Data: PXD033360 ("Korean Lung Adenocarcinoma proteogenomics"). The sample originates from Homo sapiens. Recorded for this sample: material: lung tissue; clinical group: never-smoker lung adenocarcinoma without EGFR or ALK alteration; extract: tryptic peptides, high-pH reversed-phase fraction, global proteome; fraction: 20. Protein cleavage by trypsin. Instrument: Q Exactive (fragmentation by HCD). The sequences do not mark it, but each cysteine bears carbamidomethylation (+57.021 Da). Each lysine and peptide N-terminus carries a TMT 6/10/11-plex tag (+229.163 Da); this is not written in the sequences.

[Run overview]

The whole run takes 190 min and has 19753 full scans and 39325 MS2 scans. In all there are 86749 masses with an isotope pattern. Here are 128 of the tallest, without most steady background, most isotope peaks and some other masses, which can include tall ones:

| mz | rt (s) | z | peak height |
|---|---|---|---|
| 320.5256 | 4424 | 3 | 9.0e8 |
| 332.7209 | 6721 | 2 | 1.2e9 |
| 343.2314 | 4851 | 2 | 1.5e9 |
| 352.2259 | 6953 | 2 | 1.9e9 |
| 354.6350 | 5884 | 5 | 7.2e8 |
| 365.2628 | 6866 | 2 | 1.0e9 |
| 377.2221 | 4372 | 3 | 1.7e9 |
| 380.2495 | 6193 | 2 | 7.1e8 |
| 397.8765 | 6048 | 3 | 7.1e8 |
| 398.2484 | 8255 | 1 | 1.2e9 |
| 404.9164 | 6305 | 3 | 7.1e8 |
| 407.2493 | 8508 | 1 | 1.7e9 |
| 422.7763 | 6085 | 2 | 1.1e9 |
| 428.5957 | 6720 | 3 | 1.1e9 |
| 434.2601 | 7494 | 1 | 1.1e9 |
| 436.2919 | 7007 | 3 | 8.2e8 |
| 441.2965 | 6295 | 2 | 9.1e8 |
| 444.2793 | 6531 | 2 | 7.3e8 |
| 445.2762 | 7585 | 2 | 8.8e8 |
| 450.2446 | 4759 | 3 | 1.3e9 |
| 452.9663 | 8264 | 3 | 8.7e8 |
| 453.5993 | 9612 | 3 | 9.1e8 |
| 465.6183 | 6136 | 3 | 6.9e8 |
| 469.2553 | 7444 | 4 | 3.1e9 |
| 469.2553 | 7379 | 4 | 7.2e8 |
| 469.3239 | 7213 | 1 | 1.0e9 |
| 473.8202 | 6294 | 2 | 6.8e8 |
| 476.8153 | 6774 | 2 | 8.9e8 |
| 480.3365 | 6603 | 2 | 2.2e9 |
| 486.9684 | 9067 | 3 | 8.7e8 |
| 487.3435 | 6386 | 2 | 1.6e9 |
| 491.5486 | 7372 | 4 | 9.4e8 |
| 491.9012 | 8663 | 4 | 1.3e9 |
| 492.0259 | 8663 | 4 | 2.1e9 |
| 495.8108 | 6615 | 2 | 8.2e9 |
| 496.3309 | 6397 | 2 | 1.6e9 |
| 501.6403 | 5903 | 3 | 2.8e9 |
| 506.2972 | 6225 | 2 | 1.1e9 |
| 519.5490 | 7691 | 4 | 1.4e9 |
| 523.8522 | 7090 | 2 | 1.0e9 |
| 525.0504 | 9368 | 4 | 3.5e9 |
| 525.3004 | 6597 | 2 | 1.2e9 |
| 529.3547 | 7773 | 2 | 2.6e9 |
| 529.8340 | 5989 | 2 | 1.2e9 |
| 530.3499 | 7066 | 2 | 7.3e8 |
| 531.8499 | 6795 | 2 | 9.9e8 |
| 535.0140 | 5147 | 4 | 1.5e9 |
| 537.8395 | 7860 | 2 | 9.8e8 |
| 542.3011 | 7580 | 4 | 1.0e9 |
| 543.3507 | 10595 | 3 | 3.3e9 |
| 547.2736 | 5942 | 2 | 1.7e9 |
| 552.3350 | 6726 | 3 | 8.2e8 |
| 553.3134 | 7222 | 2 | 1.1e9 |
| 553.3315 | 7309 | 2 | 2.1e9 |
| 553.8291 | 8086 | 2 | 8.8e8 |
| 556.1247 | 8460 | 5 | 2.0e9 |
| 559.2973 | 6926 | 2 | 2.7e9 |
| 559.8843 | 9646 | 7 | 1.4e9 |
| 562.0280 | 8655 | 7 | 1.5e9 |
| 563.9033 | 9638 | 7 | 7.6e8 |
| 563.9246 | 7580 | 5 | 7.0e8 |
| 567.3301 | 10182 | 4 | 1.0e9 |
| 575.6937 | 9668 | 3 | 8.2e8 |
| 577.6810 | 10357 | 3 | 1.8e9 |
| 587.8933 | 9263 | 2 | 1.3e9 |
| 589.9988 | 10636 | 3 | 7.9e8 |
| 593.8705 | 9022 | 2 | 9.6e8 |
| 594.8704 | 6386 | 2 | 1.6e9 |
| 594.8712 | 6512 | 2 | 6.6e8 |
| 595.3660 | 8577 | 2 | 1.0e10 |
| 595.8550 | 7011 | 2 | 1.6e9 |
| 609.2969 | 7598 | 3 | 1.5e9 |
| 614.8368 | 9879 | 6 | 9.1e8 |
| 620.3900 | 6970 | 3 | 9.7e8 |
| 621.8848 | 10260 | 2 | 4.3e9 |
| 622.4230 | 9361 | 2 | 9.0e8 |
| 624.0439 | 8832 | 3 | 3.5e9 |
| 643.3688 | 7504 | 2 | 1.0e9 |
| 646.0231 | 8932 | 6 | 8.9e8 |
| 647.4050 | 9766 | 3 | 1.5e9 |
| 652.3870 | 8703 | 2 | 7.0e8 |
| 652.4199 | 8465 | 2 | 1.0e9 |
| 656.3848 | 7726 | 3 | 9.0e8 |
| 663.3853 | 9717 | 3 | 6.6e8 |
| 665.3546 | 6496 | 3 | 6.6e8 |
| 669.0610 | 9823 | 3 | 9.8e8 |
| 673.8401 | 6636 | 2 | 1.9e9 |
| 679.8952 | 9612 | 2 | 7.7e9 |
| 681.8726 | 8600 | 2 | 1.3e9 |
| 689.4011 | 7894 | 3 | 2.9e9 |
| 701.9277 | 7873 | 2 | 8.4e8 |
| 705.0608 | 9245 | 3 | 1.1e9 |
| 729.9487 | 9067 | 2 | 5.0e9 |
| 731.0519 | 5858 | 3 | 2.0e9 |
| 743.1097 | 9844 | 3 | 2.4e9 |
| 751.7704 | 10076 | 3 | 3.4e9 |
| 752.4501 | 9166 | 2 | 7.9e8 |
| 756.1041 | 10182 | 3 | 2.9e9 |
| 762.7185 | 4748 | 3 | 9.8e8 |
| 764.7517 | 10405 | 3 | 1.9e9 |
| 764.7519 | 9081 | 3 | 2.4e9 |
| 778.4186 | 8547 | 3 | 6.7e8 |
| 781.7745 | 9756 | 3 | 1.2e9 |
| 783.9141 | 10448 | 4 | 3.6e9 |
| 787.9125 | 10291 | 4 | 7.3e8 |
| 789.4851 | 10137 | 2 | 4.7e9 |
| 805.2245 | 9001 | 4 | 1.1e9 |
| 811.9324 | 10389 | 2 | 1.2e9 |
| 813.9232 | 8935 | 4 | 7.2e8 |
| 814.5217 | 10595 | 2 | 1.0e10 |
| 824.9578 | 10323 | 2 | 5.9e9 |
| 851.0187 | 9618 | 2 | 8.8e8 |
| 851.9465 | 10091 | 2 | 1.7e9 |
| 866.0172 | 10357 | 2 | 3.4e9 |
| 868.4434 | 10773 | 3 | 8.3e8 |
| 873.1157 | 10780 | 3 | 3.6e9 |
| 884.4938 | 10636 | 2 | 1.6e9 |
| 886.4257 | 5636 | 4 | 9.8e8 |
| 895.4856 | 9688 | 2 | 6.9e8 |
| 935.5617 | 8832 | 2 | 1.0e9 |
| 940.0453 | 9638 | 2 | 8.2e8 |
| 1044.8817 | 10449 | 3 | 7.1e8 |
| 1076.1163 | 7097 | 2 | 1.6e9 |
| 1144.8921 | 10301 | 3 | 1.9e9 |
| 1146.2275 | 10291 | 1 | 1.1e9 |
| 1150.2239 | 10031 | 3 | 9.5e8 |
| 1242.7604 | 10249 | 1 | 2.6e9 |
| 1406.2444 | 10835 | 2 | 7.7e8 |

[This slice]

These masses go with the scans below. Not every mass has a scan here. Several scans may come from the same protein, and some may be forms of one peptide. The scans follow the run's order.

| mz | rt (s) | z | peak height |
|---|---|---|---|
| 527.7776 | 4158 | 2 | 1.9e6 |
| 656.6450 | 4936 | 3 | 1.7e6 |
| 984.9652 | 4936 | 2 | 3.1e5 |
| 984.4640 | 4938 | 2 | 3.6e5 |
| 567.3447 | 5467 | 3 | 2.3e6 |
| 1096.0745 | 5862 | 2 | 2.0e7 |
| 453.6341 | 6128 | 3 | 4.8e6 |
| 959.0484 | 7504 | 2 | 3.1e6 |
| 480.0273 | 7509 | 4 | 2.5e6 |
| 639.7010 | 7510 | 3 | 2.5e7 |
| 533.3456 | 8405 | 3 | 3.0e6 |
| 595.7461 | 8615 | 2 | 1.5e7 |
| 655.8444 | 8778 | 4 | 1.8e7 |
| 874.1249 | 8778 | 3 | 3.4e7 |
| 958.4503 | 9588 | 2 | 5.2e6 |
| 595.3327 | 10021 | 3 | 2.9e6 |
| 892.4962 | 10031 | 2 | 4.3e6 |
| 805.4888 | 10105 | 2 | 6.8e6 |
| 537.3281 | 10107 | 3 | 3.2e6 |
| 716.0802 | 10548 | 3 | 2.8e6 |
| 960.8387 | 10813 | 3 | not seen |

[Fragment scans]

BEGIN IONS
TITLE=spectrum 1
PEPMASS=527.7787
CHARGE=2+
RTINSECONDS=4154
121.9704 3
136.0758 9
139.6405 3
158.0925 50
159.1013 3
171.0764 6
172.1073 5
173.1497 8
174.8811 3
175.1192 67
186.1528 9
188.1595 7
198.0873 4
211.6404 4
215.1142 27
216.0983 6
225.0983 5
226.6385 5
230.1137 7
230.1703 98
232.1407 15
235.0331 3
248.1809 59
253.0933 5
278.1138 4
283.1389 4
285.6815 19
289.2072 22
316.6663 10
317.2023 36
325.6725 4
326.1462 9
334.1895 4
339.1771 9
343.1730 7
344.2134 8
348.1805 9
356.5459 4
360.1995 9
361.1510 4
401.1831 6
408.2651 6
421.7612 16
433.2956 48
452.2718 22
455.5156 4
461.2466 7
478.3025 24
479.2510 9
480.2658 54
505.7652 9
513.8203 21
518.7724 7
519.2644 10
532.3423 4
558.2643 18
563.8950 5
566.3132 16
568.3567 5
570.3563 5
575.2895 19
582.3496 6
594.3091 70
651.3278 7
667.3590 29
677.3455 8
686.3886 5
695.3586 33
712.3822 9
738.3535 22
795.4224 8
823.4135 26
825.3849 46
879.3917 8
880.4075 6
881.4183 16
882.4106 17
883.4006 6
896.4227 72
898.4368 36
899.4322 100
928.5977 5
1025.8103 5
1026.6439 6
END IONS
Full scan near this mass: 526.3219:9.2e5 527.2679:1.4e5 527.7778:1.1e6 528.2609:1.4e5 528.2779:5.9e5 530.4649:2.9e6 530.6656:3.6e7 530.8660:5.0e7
Candidate peptides:
1. SYNTQGR (confidence 99%)
Source protein: Serum amyloid P-component (APCS, P02743)
Fragment ions:
175.1192 y1
232.1407 y2
360.1995 y3
461.2466 y4
575.2895 y5
738.3535 y6
317.2023 b1
480.2658 b2
594.3091 b3
695.3586 b4
823.4135 b5
158.0925 y1-NH3
215.1142 y2-NH3
343.1730 y3-NH3
558.2643 y5-NH3
677.3455 b4-H2O
289.2072 a1
452.2718 a2
566.3132 a3
667.3590 a4
795.4224 a5
518.7724 precursor-H2O++
519.2644 precursor-NH3++
136.0758 imm(Y)
230.1703 cleaved tag

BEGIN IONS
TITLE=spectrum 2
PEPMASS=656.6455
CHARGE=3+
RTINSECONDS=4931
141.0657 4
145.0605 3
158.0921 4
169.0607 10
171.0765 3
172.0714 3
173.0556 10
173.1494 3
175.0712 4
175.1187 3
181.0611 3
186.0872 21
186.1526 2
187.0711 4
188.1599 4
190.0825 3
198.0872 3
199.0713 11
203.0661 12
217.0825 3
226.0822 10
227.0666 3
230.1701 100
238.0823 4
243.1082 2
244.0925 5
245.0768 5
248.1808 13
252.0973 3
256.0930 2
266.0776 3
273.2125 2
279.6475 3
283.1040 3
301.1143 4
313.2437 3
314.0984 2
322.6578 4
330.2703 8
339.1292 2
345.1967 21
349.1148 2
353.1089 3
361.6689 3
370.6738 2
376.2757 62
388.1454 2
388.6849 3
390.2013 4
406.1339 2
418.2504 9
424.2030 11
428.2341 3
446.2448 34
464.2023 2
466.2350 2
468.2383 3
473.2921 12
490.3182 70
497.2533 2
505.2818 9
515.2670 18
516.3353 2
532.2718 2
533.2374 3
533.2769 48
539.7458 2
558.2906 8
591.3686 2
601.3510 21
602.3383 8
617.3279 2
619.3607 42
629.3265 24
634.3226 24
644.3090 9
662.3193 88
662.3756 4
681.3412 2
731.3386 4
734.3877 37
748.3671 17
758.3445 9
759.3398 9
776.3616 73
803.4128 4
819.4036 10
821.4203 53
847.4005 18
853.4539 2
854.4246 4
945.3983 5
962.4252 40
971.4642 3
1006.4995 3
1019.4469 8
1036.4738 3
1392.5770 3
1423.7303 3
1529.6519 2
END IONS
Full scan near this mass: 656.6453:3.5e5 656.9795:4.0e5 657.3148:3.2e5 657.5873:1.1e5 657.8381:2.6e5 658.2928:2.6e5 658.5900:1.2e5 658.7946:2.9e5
Candidate peptides:
1. DTSENADGQSDENK (confidence 99%)
Source protein: Matrin-3 (MATR3, P43243)
Fragment ions:
376.2757 y1
490.3182 y2
619.3607 y3
734.3877 y4
821.4203 y5
1006.4995 y7
345.1967 b1
446.2448 b2
533.2769 b3
662.3193 b4
776.3616 b5
847.4005 b6
962.4252 b7
1019.4469 b8
473.2921 y2-NH3
601.3510 y3-H2O
602.3383 y3-NH3
803.4128 y5-H2O
466.2350 y6-H2O++
428.2341 b2-H2O
515.2670 b3-H2O
644.3090 b4-H2O
758.3445 b5-H2O
759.3398 b5-NH3
945.3983 b7-NH3
418.2504 a2
505.2818 a3
634.3226 a4
748.3671 a5
819.4036 a6
145.0605 DG-CO internal
158.0921 NA-CO internal
173.0556 DG internal
175.0712 SD-CO internal
186.0872 NA internal
187.0711 AD internal
199.0713 SE-H2O internal
203.0661 SD internal
217.0825 SE internal
226.0822 EN-H2O internal
227.0666 DE-H2O internal
244.0925 EN internal
245.0768 DE internal
301.1143 NAD internal
388.1454 DGQS internal
230.1701 cleaved tag

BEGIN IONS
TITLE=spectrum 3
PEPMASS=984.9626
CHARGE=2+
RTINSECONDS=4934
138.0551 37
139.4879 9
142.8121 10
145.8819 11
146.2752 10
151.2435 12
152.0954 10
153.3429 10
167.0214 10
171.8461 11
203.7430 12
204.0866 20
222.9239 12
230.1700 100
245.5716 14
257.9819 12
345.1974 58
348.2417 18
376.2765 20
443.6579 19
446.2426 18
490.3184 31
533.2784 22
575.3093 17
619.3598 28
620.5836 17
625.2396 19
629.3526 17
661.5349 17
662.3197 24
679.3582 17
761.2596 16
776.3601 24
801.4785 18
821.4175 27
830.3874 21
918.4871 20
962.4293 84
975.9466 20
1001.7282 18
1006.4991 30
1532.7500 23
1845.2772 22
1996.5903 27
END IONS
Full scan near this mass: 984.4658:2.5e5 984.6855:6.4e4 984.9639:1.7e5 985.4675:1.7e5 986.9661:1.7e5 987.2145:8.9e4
Candidate peptides:
1. DTSENADGQSDENK isolated at M+1 (confidence 99%)
Source protein: Matrin-3 (MATR3, P43243)
Fragment ions:
376.2765 y1
490.3184 y2
619.3598 y3
821.4175 y5
1006.4991 y7
345.1974 b1
446.2426 b2
533.2784 b3
662.3197 b4
776.3601 b5
962.4293 b7
975.9466 precursor-NH3++
230.1700 cleaved tag

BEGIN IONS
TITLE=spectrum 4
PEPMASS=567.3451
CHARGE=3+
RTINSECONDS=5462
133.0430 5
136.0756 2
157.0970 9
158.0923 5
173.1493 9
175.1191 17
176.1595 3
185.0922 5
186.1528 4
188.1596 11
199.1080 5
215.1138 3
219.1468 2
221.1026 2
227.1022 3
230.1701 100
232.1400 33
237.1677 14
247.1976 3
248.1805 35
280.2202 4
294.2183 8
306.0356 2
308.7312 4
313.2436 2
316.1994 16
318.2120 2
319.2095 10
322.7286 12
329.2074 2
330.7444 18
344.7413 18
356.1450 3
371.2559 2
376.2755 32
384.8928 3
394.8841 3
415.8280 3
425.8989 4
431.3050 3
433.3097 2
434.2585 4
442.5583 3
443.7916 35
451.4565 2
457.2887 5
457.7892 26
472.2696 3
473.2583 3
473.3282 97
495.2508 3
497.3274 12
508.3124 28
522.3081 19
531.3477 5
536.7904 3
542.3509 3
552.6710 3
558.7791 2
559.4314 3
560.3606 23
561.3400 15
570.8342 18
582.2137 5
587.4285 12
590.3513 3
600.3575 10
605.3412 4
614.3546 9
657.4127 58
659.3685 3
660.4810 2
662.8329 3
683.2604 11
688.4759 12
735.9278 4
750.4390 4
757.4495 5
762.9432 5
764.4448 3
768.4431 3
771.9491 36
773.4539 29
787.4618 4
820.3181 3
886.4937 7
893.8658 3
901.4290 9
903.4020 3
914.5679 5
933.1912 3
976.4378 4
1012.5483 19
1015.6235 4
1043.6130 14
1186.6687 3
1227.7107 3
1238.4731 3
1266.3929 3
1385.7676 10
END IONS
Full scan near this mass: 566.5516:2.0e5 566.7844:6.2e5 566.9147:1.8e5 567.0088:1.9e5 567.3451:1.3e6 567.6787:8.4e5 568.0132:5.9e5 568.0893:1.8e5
Candidate peptides:
1. KTPEEPSPK (confidence 99%)
Source protein: GDP-fucose transporter 1 (SLC35C1, Q96A29)
Fragment ions:
376.2755 y1
473.3282 y2
237.1677 y2++
560.3606 y3
657.4127 y4
329.2074 y4++
1012.5483 y7
587.4285 b1
294.2183 b1++
688.4759 b2
344.7413 b2++
914.5679 b4
457.7892 b4++
1043.6130 b5
522.3081 b5++
570.8342 b6++
614.3546 b7++
542.3509 y3-H2O
768.4431 y5-H2O
605.3412 b7-H2O++
559.4314 a1
660.4810 a2
1015.6235 a5
561.3400 precursor-H2O+++
356.1450 PEE internal
230.1701 cleaved tag

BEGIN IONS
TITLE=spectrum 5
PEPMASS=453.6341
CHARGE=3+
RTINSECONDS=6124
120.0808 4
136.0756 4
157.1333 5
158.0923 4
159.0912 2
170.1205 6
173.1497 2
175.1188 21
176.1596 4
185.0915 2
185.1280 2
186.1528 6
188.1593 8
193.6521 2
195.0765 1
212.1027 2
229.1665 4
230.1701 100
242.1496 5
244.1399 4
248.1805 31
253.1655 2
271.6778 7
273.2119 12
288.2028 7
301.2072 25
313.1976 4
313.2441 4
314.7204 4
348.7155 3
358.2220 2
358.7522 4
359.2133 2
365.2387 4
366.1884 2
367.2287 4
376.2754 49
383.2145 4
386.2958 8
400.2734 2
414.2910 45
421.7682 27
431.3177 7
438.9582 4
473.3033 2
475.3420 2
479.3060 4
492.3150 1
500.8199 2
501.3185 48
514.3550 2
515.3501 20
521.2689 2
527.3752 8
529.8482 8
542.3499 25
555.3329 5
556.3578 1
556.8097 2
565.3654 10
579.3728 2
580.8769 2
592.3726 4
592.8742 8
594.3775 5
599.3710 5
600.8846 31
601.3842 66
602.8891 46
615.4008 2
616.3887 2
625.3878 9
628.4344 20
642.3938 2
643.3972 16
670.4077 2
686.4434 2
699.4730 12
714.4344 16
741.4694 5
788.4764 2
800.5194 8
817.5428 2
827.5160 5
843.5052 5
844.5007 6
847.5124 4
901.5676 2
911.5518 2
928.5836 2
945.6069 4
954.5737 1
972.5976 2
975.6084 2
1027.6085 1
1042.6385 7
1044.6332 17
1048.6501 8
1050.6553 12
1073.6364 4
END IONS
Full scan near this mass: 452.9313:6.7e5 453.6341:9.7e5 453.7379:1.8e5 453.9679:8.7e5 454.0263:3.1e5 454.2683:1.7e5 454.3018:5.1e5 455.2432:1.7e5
Candidate peptides:
1. AIQTAIRK (confidence 99%)
Source protein: RalBP1-associated Eps domain-containing protein 2 (REPS2, Q8NFH8)
Fragment ions:
376.2754 y1
358.7522 y4++
817.5428 y5
945.6069 y6
473.3033 y6++
529.8482 y7++
301.2072 b1
414.2910 b2
542.3499 b3
643.3972 b4
714.4344 b5
827.5160 b6
492.3150 b7++
515.3501 y2-NH3
628.4344 y3-NH3
314.7204 y3-NH3++
699.4730 y4-NH3
800.5194 y5-NH3
400.2734 y5-H2O++
928.5836 y6-NH3
625.3878 b4-H2O
273.2119 a1
386.2958 a2
514.3550 a3
615.4008 a4
686.4434 a5
230.1701 cleaved tag

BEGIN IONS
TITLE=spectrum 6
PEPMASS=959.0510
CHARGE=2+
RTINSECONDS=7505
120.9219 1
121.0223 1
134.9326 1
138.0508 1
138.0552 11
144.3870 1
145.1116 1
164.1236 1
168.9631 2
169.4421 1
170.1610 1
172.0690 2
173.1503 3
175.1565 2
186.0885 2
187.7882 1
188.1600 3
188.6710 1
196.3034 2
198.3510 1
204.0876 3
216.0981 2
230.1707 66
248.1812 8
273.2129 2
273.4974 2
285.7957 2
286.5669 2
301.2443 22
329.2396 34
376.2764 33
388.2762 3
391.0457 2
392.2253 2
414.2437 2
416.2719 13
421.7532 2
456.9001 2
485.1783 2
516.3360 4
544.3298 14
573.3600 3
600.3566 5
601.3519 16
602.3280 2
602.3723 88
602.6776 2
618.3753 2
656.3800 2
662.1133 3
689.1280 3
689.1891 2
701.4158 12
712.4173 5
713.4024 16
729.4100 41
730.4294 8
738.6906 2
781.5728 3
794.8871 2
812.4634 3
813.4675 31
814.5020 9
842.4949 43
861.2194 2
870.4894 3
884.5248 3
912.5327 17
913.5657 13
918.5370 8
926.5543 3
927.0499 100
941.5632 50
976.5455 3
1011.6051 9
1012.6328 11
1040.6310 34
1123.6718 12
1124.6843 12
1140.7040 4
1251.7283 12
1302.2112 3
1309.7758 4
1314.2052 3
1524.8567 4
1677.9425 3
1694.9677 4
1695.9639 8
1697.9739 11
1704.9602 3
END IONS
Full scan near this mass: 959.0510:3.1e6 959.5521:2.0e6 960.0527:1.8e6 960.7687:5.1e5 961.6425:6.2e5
Candidate peptides:
1. VSQGQLVVM[+15.9949]QPEK (confidence 99%)
Source protein: Protein disulfide-isomerase A4 (PDIA4, P13667)
Fragment ions:
376.2764 y1
602.3723 y3
730.4294 y4
329.2396 b1
416.2719 b2
544.3298 b3
601.3519 b4
729.4100 b5
842.4949 b6
941.5632 b7
1040.6310 b8
712.4173 y4-H2O
713.4024 y4-NH3
813.4675 y5-CH4SO
912.5327 y6-CH4SO
1011.6051 y7-CH4SO
1124.6843 y8-CH4SO
1309.7758 y10-CH4SO
1524.8567 y12-CH4SO
1123.6718 b9-CH4SO
1251.7283 b10-CH4SO
301.2443 a1
388.2762 a2
516.3360 a3
573.3600 a4
701.4158 a5
814.5020 a6
913.5657 a7
1012.6328 a8
927.0499 precursor-CH4SO++
186.0885 QG internal
216.0981 SQ internal
230.1707 cleaved tag

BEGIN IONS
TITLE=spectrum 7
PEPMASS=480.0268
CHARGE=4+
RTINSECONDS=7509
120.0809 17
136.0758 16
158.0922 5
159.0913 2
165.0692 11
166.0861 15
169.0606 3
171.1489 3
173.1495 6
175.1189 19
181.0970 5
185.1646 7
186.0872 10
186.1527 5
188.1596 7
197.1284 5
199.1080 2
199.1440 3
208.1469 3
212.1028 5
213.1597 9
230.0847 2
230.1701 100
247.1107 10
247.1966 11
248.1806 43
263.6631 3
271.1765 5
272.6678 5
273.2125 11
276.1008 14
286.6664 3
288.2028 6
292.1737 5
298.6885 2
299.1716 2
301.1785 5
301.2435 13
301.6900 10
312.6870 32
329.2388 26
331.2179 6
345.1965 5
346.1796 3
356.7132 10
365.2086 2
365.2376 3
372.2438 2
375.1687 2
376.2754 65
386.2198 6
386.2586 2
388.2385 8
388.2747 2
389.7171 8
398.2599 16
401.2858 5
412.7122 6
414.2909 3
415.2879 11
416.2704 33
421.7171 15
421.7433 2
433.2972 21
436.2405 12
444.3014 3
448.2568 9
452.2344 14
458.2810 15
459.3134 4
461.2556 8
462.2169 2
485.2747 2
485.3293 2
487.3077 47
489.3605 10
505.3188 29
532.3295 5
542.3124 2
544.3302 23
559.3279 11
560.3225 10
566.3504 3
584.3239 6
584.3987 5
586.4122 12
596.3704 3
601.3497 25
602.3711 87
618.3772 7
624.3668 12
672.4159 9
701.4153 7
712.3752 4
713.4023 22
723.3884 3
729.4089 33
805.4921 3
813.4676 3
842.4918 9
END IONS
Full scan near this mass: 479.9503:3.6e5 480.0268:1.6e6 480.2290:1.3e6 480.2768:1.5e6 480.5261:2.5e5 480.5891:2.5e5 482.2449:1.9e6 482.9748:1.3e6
The same neutral mass as scan 6, at another charge and at about the same time. Shared peaks include scan 6's b1, b2, b3, b4, b5, b6, y1 and y3.
Candidate peptides:
1. VSQGQLVVM[+15.9949]QPEK (confidence 99%)
Source protein: Protein disulfide-isomerase A4 (PDIA4, P13667)
Fragment ions:
376.2754 y1
505.3188 y2
602.3711 y3
301.6900 y3++
329.2388 b1
416.2704 b2
544.3302 b3
601.3497 b4
729.4089 b5
842.4918 b6
487.3077 y2-H2O
713.4023 y4-NH3
356.7132 y4-H2O++
813.4676 y5-CH4SO
398.2599 b2-H2O
584.3239 b4-NH3
301.2435 a1
388.2747 a2
701.4153 a5
299.1716 GQL internal
346.1796 VVM[+15.9949] internal
375.1687 VM[+15.9949]Q internal
230.1701 cleaved tag

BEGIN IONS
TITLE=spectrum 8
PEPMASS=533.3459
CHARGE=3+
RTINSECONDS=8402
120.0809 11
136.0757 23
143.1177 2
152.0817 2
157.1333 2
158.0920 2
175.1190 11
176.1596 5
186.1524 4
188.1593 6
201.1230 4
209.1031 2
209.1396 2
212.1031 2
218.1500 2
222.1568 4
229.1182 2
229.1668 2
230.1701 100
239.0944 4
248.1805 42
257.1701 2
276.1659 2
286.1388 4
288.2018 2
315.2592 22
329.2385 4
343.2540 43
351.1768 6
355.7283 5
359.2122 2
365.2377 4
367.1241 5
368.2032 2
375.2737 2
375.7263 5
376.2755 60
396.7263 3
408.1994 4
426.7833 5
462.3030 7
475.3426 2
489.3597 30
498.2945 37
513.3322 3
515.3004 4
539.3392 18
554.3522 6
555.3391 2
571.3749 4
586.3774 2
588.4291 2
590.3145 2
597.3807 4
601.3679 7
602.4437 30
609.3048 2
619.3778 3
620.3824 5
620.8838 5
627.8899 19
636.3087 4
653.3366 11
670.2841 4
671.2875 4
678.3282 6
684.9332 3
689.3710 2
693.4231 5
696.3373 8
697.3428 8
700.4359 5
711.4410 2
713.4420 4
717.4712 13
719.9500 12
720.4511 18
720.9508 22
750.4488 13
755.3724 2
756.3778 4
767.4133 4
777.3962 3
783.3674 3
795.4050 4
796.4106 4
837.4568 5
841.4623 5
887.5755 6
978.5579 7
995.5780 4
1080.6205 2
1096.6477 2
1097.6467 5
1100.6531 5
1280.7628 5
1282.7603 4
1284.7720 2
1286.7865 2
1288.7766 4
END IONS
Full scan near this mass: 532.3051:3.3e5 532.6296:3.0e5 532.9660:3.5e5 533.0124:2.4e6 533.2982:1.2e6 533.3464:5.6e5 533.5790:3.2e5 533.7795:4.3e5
Candidate peptides:
1. IPNRGIDLLK isolated at M+1 (confidence 99%)
Source protein: Matrin-3 (MATR3, P43243)
Fragment ions:
376.2755 y1
489.3597 y2
602.4437 y3
717.4712 y4
887.5755 y6
627.8899 y9++
343.2540 b1
554.3522 b3
355.7283 b4++
995.5780 b7
498.2945 b7++
513.3322 y7-H2O++
619.3778 y9-NH3++
693.4231 b4-NH3
750.4488 b5-NH3
375.7263 b5-NH3++
978.5579 b7-NH3
315.2592 a1
286.1388 GID internal
368.2032 PNR internal
653.3366 PNRGID internal
230.1701 cleaved tag

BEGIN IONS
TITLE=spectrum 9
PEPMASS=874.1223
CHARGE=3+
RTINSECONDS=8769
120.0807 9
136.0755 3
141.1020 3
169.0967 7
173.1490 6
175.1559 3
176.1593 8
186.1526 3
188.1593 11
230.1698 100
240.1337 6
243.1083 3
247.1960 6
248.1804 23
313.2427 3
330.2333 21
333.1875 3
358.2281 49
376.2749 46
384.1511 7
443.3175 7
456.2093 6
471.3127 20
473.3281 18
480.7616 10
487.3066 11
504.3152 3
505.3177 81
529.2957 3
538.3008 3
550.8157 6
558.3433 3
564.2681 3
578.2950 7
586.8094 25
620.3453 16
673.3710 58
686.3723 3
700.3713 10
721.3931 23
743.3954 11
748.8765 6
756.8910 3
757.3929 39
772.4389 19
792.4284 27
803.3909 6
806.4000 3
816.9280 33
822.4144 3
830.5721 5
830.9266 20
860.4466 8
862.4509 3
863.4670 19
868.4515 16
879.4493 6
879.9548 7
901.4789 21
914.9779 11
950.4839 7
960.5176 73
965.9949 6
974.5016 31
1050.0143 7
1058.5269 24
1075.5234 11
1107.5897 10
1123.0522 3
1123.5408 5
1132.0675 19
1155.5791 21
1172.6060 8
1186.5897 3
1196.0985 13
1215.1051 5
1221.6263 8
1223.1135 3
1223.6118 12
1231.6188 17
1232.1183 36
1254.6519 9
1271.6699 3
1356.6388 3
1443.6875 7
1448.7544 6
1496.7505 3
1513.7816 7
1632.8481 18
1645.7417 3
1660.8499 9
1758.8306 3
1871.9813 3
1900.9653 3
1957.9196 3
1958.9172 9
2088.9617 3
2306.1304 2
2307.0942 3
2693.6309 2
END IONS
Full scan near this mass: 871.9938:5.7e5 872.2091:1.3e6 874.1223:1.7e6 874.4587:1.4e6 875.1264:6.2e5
Candidate peptides:
1. QISDVERDVQNFPAATDEK (confidence 99%)
Source protein: Protein diaphanous homolog 1 (DIAPH1, O60610)
Fragment ions:
376.2749 y1
505.3177 y2
620.3453 y3
721.3931 y4
792.4284 y5
863.4670 y6
960.5176 y7
480.7616 y7++
1107.5897 y8
1221.6263 y9
1448.7544 y11
860.4466 y13++
974.5016 y15++
1075.5234 y17++
1132.0675 y18++
358.2281 b1
471.3127 b2
558.3433 b3
673.3710 b4
772.4389 b5
901.4789 b6
529.2957 b7++
1172.6060 b8
586.8094 b8++
1271.6699 b9
700.3713 b10++
1513.7816 b11
757.3929 b11++
1660.8499 b12
830.9266 b12++
879.4493 b13++
914.9779 b14++
950.4839 b15++
1058.5269 b17++
1123.0522 b18++
487.3066 y2-H2O
965.9949 y15-NH3++
1155.5791 b8-NH3
578.2950 b8-NH3++
1254.6519 b9-NH3
1496.7505 b11-NH3
748.8765 b11-NH3++
822.4144 b12-NH3++
1050.0143 b17-NH3++
330.2333 a1
443.3175 a2
1632.8481 a12
868.4515 precursor-NH3+++
141.1020 PA-CO internal
169.0967 PA internal
240.1337 PAA internal
243.1083 QN internal
456.2093 PAATD internal
120.0807 imm(F)
230.1698 cleaved tag
879.9548 b13++ isotope

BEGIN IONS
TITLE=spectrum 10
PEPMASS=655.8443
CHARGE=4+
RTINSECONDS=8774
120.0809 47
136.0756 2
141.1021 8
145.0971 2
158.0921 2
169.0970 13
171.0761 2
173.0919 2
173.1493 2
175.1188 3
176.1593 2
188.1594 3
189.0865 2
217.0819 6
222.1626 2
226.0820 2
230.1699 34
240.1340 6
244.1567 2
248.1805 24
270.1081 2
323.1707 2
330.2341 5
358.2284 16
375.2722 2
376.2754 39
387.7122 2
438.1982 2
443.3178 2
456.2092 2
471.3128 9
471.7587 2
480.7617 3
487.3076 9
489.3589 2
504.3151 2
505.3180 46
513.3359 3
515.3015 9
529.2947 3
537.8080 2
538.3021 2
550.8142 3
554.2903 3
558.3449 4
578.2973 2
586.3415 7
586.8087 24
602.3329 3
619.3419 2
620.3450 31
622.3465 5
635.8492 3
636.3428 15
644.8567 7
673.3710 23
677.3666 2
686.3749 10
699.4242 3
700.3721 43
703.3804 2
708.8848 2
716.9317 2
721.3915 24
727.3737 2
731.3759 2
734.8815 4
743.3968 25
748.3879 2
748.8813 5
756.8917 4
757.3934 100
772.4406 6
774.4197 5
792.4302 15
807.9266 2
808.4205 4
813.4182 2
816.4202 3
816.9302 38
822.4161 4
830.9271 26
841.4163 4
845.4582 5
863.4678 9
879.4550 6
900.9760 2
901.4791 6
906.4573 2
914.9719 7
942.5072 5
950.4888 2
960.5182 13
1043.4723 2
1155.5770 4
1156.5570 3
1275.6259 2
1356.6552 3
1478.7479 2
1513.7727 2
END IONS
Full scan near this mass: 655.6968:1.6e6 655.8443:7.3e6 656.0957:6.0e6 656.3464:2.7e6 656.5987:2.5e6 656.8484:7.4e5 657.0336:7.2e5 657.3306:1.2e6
Same neutral mass as scan 9, in a different charge state and at about the same time. The peaks in common include scan 9's y1, y2, y3, y4, y5, y6, y7 and y7++.
Candidate peptides:
1. QISDVERDVQNFPAATDEK (confidence 99%)
Source protein: Protein diaphanous homolog 1 (DIAPH1, O60610)
Fragment ions:
376.2754 y1
505.3180 y2
620.3450 y3
721.3915 y4
792.4302 y5
863.4678 y6
960.5182 y7
480.7617 y7++
358.2284 b1
471.3128 b2
558.3449 b3
673.3710 b4
772.4406 b5
901.4791 b6
529.2947 b7++
586.8087 b8++
636.3428 b9++
700.3721 b10++
1513.7727 b11
757.3934 b11++
830.9271 b12++
879.4550 b13++
914.9719 b14++
950.4888 b15++
487.3076 y2-H2O
244.1567 y2-H2O++
602.3329 y3-H2O
703.3804 y4-H2O
774.4197 y5-H2O
387.7122 y5-H2O++
845.4582 y6-H2O
942.5072 y7-H2O
471.7587 y7-H2O++
1155.5770 b8-NH3
578.2973 b8-NH3++
748.3879 b11-H2O++
748.8813 b11-NH3++
822.4161 b12-NH3++
906.4573 b14-NH3++
330.2341 a1
443.3178 a2
141.1021 PA-CO internal
145.0971 AT-CO internal
169.0970 PA internal
173.0919 AT internal
189.0865 TD-CO internal
217.0819 TD internal
240.1340 PAA internal
456.2092 PAATD internal
120.0809 imm(F)
230.1699 cleaved tag

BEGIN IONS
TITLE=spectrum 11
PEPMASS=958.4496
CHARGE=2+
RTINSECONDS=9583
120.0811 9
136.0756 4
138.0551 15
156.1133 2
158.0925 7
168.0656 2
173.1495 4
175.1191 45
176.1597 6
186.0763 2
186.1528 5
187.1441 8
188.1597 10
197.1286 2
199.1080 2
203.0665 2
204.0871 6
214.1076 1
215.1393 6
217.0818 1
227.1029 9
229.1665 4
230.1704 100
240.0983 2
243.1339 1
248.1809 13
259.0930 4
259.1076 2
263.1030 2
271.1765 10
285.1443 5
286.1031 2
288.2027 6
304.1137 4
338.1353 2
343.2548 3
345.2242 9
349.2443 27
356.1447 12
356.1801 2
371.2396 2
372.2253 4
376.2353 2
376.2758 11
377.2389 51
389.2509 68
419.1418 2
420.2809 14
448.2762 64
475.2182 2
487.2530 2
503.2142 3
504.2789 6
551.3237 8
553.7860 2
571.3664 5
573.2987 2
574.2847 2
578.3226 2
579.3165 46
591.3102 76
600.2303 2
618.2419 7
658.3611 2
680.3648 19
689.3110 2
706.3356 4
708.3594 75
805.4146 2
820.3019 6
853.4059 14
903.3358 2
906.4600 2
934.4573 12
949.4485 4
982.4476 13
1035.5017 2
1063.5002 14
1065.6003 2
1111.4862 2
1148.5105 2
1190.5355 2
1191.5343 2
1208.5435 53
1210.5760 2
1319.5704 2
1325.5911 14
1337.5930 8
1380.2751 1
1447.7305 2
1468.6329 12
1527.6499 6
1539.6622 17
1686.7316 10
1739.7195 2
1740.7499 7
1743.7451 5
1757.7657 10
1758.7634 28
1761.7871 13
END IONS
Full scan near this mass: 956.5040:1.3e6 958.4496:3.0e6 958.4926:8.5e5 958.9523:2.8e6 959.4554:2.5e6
Candidate peptides:
1. FAMEPEEFDSDTLR (confidence 99%)
Source protein: Protein disulfide-isomerase A4 (PDIA4, P13667)
Fragment ions:
175.1191 y1
288.2027 y2
389.2509 y3
504.2789 y4
591.3102 y5
706.3356 y6
853.4059 y7
982.4476 y8
1111.4862 y9
1208.5435 y10
1337.5930 y11
1468.6329 y12
1539.6622 y13
377.2389 b1
448.2762 b2
579.3165 b3
708.3594 b4
805.4146 b5
934.4573 b6
1063.5002 b7
1210.5760 b8
1325.5911 b9
1527.6499 b11
158.0925 y1-NH3
271.1765 y2-NH3
371.2396 y3-H2O
372.2253 y3-NH3
487.2530 y4-NH3
573.2987 y5-H2O
574.2847 y5-NH3
689.3110 y6-NH3
1190.5355 y10-H2O
1319.5704 y11-H2O
349.2443 a1
420.2809 a2
551.3237 a3
680.3648 a4
906.4600 a6
1035.5017 a7
949.4485 precursor-H2O++
187.1441 TL-CO internal
197.1286 TL-H2O internal
199.1080 EP-CO internal
203.0665 DS internal
215.1393 TL internal
217.0818 DT internal
227.1029 EP internal
259.0930 EE internal
263.1030 FD internal
286.1031 SDT-H2O internal
304.1137 SDT internal
338.1353 EPE-H2O internal
356.1447 EPE internal
419.1418 DSDT internal
503.2142 PEEF internal
618.2419 PEEFD internal
120.0811 imm(F)
230.1704 cleaved tag
1191.5343 y10-H2O isotope

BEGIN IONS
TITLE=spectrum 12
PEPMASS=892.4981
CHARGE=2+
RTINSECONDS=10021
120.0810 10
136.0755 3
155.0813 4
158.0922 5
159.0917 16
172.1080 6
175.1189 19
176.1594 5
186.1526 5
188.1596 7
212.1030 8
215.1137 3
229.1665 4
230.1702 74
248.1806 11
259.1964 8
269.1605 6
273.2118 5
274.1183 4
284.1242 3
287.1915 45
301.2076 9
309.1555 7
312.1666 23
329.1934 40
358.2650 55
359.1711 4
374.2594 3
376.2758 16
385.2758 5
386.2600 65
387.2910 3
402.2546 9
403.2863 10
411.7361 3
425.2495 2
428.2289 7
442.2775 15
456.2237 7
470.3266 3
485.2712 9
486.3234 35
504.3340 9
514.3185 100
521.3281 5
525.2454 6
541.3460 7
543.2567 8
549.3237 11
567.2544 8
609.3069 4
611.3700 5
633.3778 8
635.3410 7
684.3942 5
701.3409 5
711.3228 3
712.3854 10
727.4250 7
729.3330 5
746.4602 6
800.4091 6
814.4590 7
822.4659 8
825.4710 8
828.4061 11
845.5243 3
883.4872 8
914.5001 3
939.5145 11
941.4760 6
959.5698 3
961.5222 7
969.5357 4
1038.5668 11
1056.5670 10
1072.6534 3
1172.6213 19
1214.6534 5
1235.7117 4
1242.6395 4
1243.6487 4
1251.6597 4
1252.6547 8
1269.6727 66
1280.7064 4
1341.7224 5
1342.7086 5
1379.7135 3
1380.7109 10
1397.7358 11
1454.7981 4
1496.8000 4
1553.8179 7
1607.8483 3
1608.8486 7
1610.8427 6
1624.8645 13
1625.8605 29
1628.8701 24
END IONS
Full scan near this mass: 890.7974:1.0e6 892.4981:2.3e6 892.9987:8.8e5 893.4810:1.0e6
Candidate peptides:
1. GVQPPNFSWVLPGR isolated at M+1 (confidence 99%)
Source protein: Dual specificity protein phosphatase 23 (DUSP23, Q9BVJ7)
Fragment ions:
175.1189 y1
329.1934 y3
442.2775 y4
541.3460 y5
727.4250 y6
814.4590 y7
961.5222 y8
1172.6213 y10
1269.6727 y11
635.3410 y11++
1397.7358 y12
1496.8000 y13
287.1915 b1
386.2600 b2
514.3185 b3
611.3700 b4
822.4659 b6
969.5357 b7
1056.5670 b8
1242.6395 b9
1341.7224 b10
1454.7981 b11
158.0922 y1-NH3
215.1137 y2-NH3
312.1666 y3-NH3
425.2495 y4-NH3
1251.6597 y11-H2O
1252.6547 y11-NH3
1379.7135 y12-H2O
1380.7109 y12-NH3
259.1964 a1
358.2650 a2
486.3234 a3
1214.6534 a9
883.4872 precursor-NH3++
155.0813 PG internal
212.1030 PN internal
274.1183 SW internal
309.1555 PPN internal
359.1711 PNF internal
456.2237 PPNF internal
543.2567 PPNFS internal
729.3330 PPNFSW internal
120.0810 imm(F)
159.0917 imm(W)
230.1702 cleaved tag
1243.6487 b9 isotope

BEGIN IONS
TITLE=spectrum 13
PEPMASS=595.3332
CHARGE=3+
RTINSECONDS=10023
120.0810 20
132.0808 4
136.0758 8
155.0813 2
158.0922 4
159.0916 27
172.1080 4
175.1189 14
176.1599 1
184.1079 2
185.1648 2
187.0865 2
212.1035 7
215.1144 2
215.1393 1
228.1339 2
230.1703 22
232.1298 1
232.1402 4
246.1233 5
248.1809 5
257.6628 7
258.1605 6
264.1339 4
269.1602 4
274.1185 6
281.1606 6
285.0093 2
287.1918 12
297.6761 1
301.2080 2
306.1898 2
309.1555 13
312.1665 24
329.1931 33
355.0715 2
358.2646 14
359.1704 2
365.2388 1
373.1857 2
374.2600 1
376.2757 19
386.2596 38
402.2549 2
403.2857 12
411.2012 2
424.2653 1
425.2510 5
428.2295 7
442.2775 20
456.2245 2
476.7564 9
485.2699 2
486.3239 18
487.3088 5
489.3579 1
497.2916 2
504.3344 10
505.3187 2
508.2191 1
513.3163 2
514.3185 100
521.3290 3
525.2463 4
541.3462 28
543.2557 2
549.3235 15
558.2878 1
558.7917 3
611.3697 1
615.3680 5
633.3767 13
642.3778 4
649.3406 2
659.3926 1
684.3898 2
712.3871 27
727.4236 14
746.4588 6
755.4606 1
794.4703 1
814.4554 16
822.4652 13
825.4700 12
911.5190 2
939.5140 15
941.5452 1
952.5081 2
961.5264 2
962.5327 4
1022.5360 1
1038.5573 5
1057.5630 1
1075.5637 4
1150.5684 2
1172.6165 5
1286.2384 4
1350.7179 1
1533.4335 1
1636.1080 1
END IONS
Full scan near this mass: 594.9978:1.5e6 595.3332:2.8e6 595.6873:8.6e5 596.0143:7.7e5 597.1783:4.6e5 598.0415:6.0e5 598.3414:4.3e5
Candidate peptides:
1. GVQPPNFSWVLPGR isolated at M+1 (confidence 99%)
Source protein: Dual specificity protein phosphatase 23 (DUSP23, Q9BVJ7)
Fragment ions:
175.1189 y1
232.1402 y2
329.1931 y3
442.2775 y4
541.3462 y5
727.4236 y6
814.4554 y7
961.5264 y8
1075.5637 y9
1172.6165 y10
287.1918 b1
386.2596 b2
514.3185 b3
611.3697 b4
822.4652 b6
158.0922 y1-NH3
215.1144 y2-NH3
312.1665 y3-NH3
424.2653 y4-H2O
425.2510 y4-NH3
1057.5630 y9-H2O
497.2916 b3-NH3
952.5081 b7-NH3
1038.5573 b8-H2O
358.2646 a2
486.3239 a3
794.4703 a6
155.0813 PG internal
184.1079 PN-CO internal
212.1035 PN internal
228.1339 VQ internal
246.1233 SW-CO internal
274.1185 SW internal
309.1555 PPN internal
359.1704 PNF internal
373.1857 SWV internal
456.2245 PPNF internal
543.2557 PPNFS internal
120.0810 imm(F)
159.0916 imm(W)
230.1703 cleaved tag
962.5327 y8 isotope

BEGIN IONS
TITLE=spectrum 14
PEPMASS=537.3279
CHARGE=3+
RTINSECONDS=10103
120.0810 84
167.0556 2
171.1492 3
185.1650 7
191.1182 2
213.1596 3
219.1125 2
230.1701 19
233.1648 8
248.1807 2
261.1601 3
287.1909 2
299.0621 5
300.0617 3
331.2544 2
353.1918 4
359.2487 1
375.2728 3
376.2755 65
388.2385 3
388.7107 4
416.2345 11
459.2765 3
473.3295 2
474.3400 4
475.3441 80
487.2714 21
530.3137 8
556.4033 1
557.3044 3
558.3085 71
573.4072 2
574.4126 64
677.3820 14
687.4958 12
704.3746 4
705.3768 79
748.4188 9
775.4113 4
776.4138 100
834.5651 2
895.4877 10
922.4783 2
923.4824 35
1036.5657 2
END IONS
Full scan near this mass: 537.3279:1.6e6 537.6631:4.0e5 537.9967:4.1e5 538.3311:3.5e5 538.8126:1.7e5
Candidate peptides:
1. GEAAFAFIVVK (confidence 99%)
Source protein: Acetyl-coenzyme A synthetase 2-like, mitochondrial (ACSS1, Q9NUB1)
Fragment ions:
376.2755 y1
475.3441 y2
574.4126 y3
687.4958 y4
834.5651 y5
287.1909 b1
416.2345 b2
487.2714 b3
558.3085 b4
705.3768 b5
776.4138 b6
923.4824 b7
1036.5657 b8
359.2487 y1-NH3
556.4033 y3-H2O
388.2385 a2
459.2765 a3
530.3137 a4
677.3820 a5
748.4188 a6
895.4877 a7
185.1650 IV-CO internal
191.1182 AF-CO internal
213.1596 IV internal
219.1125 AF internal
233.1648 FI-CO internal
261.1601 FI internal
120.0810 imm(F)
230.1701 cleaved tag

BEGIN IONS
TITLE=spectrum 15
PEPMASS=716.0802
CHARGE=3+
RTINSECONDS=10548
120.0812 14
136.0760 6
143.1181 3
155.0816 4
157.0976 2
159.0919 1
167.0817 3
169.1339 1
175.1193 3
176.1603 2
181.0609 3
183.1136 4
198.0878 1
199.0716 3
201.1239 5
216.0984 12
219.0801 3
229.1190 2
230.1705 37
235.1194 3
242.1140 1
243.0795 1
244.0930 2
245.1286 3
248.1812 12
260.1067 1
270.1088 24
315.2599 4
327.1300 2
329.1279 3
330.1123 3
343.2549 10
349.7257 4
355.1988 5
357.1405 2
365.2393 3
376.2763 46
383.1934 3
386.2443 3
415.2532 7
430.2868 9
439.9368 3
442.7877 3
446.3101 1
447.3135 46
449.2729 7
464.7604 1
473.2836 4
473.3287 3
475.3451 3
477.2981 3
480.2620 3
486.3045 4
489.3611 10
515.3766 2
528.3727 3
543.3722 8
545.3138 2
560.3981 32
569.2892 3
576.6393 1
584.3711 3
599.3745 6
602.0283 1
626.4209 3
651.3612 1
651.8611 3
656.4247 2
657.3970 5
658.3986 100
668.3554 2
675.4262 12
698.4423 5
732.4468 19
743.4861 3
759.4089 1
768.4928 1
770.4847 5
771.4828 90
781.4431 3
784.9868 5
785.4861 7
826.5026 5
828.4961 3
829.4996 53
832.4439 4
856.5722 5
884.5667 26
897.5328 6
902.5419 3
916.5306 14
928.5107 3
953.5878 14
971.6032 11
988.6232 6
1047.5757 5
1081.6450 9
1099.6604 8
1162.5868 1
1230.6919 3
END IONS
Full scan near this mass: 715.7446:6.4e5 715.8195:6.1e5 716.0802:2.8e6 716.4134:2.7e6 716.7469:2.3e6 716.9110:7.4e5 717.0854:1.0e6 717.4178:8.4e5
Candidate peptides:
1. LSLDLLSQMSPGDLAK (confidence 99%)
Source protein: E3 ubiquitin-protein ligase LRSAM1 (LRSAM1, Q6UWE0)
Fragment ions:
376.2763 y1
447.3135 y2
560.3981 y3
675.4262 y4
732.4468 y5
829.4996 y6
415.2532 y6++
916.5306 y7
1047.5757 y8
343.2549 b1
430.2868 b2
543.3722 b3
658.3986 b4
771.4828 b5
884.5667 b6
971.6032 b7
1099.6604 b8
1230.6919 b9
953.5878 b7-H2O
1081.6450 b8-H2O
315.2599 a1
515.3766 a3
743.4861 a5
856.5722 a6
155.0816 PG internal
183.1136 SL-H2O internal
198.0878 SQ-H2O internal
201.1239 SL internal
216.0984 SQ internal
219.0801 MS internal
229.1190 LD internal
242.1140 SPG internal
260.1067 QM internal
270.1088 PGD internal
357.1405 SPGD internal
383.1934 PGDL internal
230.1705 cleaved tag

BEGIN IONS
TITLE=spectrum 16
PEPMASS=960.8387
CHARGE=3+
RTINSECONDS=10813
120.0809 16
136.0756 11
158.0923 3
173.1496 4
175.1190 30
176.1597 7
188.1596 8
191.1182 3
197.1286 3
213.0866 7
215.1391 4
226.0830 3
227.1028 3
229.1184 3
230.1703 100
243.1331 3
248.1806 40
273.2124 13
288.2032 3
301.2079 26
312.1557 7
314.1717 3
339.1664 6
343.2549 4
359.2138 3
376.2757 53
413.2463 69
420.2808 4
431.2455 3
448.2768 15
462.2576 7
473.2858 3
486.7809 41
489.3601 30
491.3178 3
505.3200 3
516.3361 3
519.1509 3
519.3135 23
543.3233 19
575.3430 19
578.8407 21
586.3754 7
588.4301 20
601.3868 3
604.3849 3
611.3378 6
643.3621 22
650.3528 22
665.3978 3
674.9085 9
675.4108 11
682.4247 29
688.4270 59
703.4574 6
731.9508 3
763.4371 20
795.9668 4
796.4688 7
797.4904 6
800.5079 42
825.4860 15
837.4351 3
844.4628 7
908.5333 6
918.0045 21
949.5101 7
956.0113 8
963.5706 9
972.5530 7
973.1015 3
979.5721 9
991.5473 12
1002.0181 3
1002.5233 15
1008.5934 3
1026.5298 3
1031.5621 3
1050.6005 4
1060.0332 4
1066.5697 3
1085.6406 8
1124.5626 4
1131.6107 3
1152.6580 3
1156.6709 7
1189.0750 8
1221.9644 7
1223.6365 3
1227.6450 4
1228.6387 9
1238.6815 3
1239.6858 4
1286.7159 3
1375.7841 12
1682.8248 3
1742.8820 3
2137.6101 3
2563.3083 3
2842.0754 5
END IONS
Candidate peptides:
1. MTLLHFLAELCENDYPDVLK isolated at M+1 (confidence 80%)
2. MTLLHFLAELCEN[+0.9840]DYPDVLK (confidence 20%)
A deamidated peptide is hard to tell from a heavier isotope of the unmodified one.
Source protein: Protein diaphanous homolog 1 (DIAPH1, O60610)
Fragment ions (first sequence):
376.2757 y1
489.3601 y2
588.4301 y3
703.4574 y4
800.5079 y5
963.5706 y6
462.2576 b2
575.3430 b3
688.4270 b4
825.4860 b5
413.2463 b5++
972.5530 b6
486.7809 b6++
1085.6406 b7
543.3233 b7++
1156.6709 b8
578.8407 b8++
643.3621 b9++
473.2858 y6-H2O++
797.4904 a5
197.1286 TL-H2O internal
213.0866 PD internal
215.1391 TL internal
243.1331 EL internal
312.1557 PDV internal
314.1717 LAE internal
519.1509 CEND internal
120.0809 imm(F)
136.0756 imm(Y)
230.1703 cleaved tag

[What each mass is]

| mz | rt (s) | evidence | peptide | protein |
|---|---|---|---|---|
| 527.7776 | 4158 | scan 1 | SYNTQGR | APCS |
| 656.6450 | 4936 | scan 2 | DTSENADGQSDENK | MATR3 |
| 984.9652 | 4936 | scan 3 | DTSENADGQSDENK isolated at M+1 | MATR3 |
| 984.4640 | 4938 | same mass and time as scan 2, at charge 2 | DTSENADGQSDENK | MATR3 |
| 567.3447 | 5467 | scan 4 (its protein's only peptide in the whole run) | KTPEEPSPK | SLC35C1 (rests on one peptide) |
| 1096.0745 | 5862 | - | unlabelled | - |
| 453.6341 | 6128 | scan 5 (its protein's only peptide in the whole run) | AIQTAIRK | REPS2 (rests on one peptide) |
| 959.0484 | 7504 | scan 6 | VSQGQLVVM[+15.9949]QPEK | PDIA4 |
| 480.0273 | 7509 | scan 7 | VSQGQLVVM[+15.9949]QPEK | PDIA4 |
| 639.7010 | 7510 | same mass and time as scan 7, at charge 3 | VSQGQLVVM[+15.9949]QPEK | PDIA4 |
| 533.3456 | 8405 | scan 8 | IPNRGIDLLK isolated at M+1 | MATR3 |
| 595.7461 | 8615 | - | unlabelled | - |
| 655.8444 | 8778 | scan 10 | QISDVERDVQNFPAATDEK | DIAPH1 |
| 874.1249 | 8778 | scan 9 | QISDVERDVQNFPAATDEK | DIAPH1 |
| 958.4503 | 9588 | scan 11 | FAMEPEEFDSDTLR | PDIA4 |
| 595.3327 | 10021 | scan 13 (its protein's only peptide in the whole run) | GVQPPNFSWVLPGR isolated at M+1 | DUSP23 (rests on one peptide) |
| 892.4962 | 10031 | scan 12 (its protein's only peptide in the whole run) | GVQPPNFSWVLPGR isolated at M+1 | DUSP23 (rests on one peptide) |
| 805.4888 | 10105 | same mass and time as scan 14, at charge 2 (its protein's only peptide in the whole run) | GEAAFAFIVVK | ACSS1 (rests on one peptide) |
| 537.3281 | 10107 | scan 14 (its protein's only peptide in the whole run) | GEAAFAFIVVK | ACSS1 (rests on one peptide) |
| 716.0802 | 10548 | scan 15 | LSLDLLSQMSPGDLAK | LRSAM1 |
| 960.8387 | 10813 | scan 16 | MTLLHFLAELCENDYPDVLK isolated at M+1 (uncertain) | DIAPH1 |

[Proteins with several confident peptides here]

- Scans 2, 3 and 8: 2 peptides of Matrin-3 (MATR3, P43243). These scans cover residues 579-588 and 757-770 of its 847 residues.
- Scans 6, 7 and 11: 2 peptides of Protein disulfide-isomerase A4 (PDIA4, P13667). These scans cover residues 350-362 and 486-499 of its 645 residues.
- Scans 9, 10 and 16: 2 peptides of Protein diaphanous homolog 1 (DIAPH1, O60610). These scans cover residues 1017-1036 and 1065-1083 of its 1272 residues.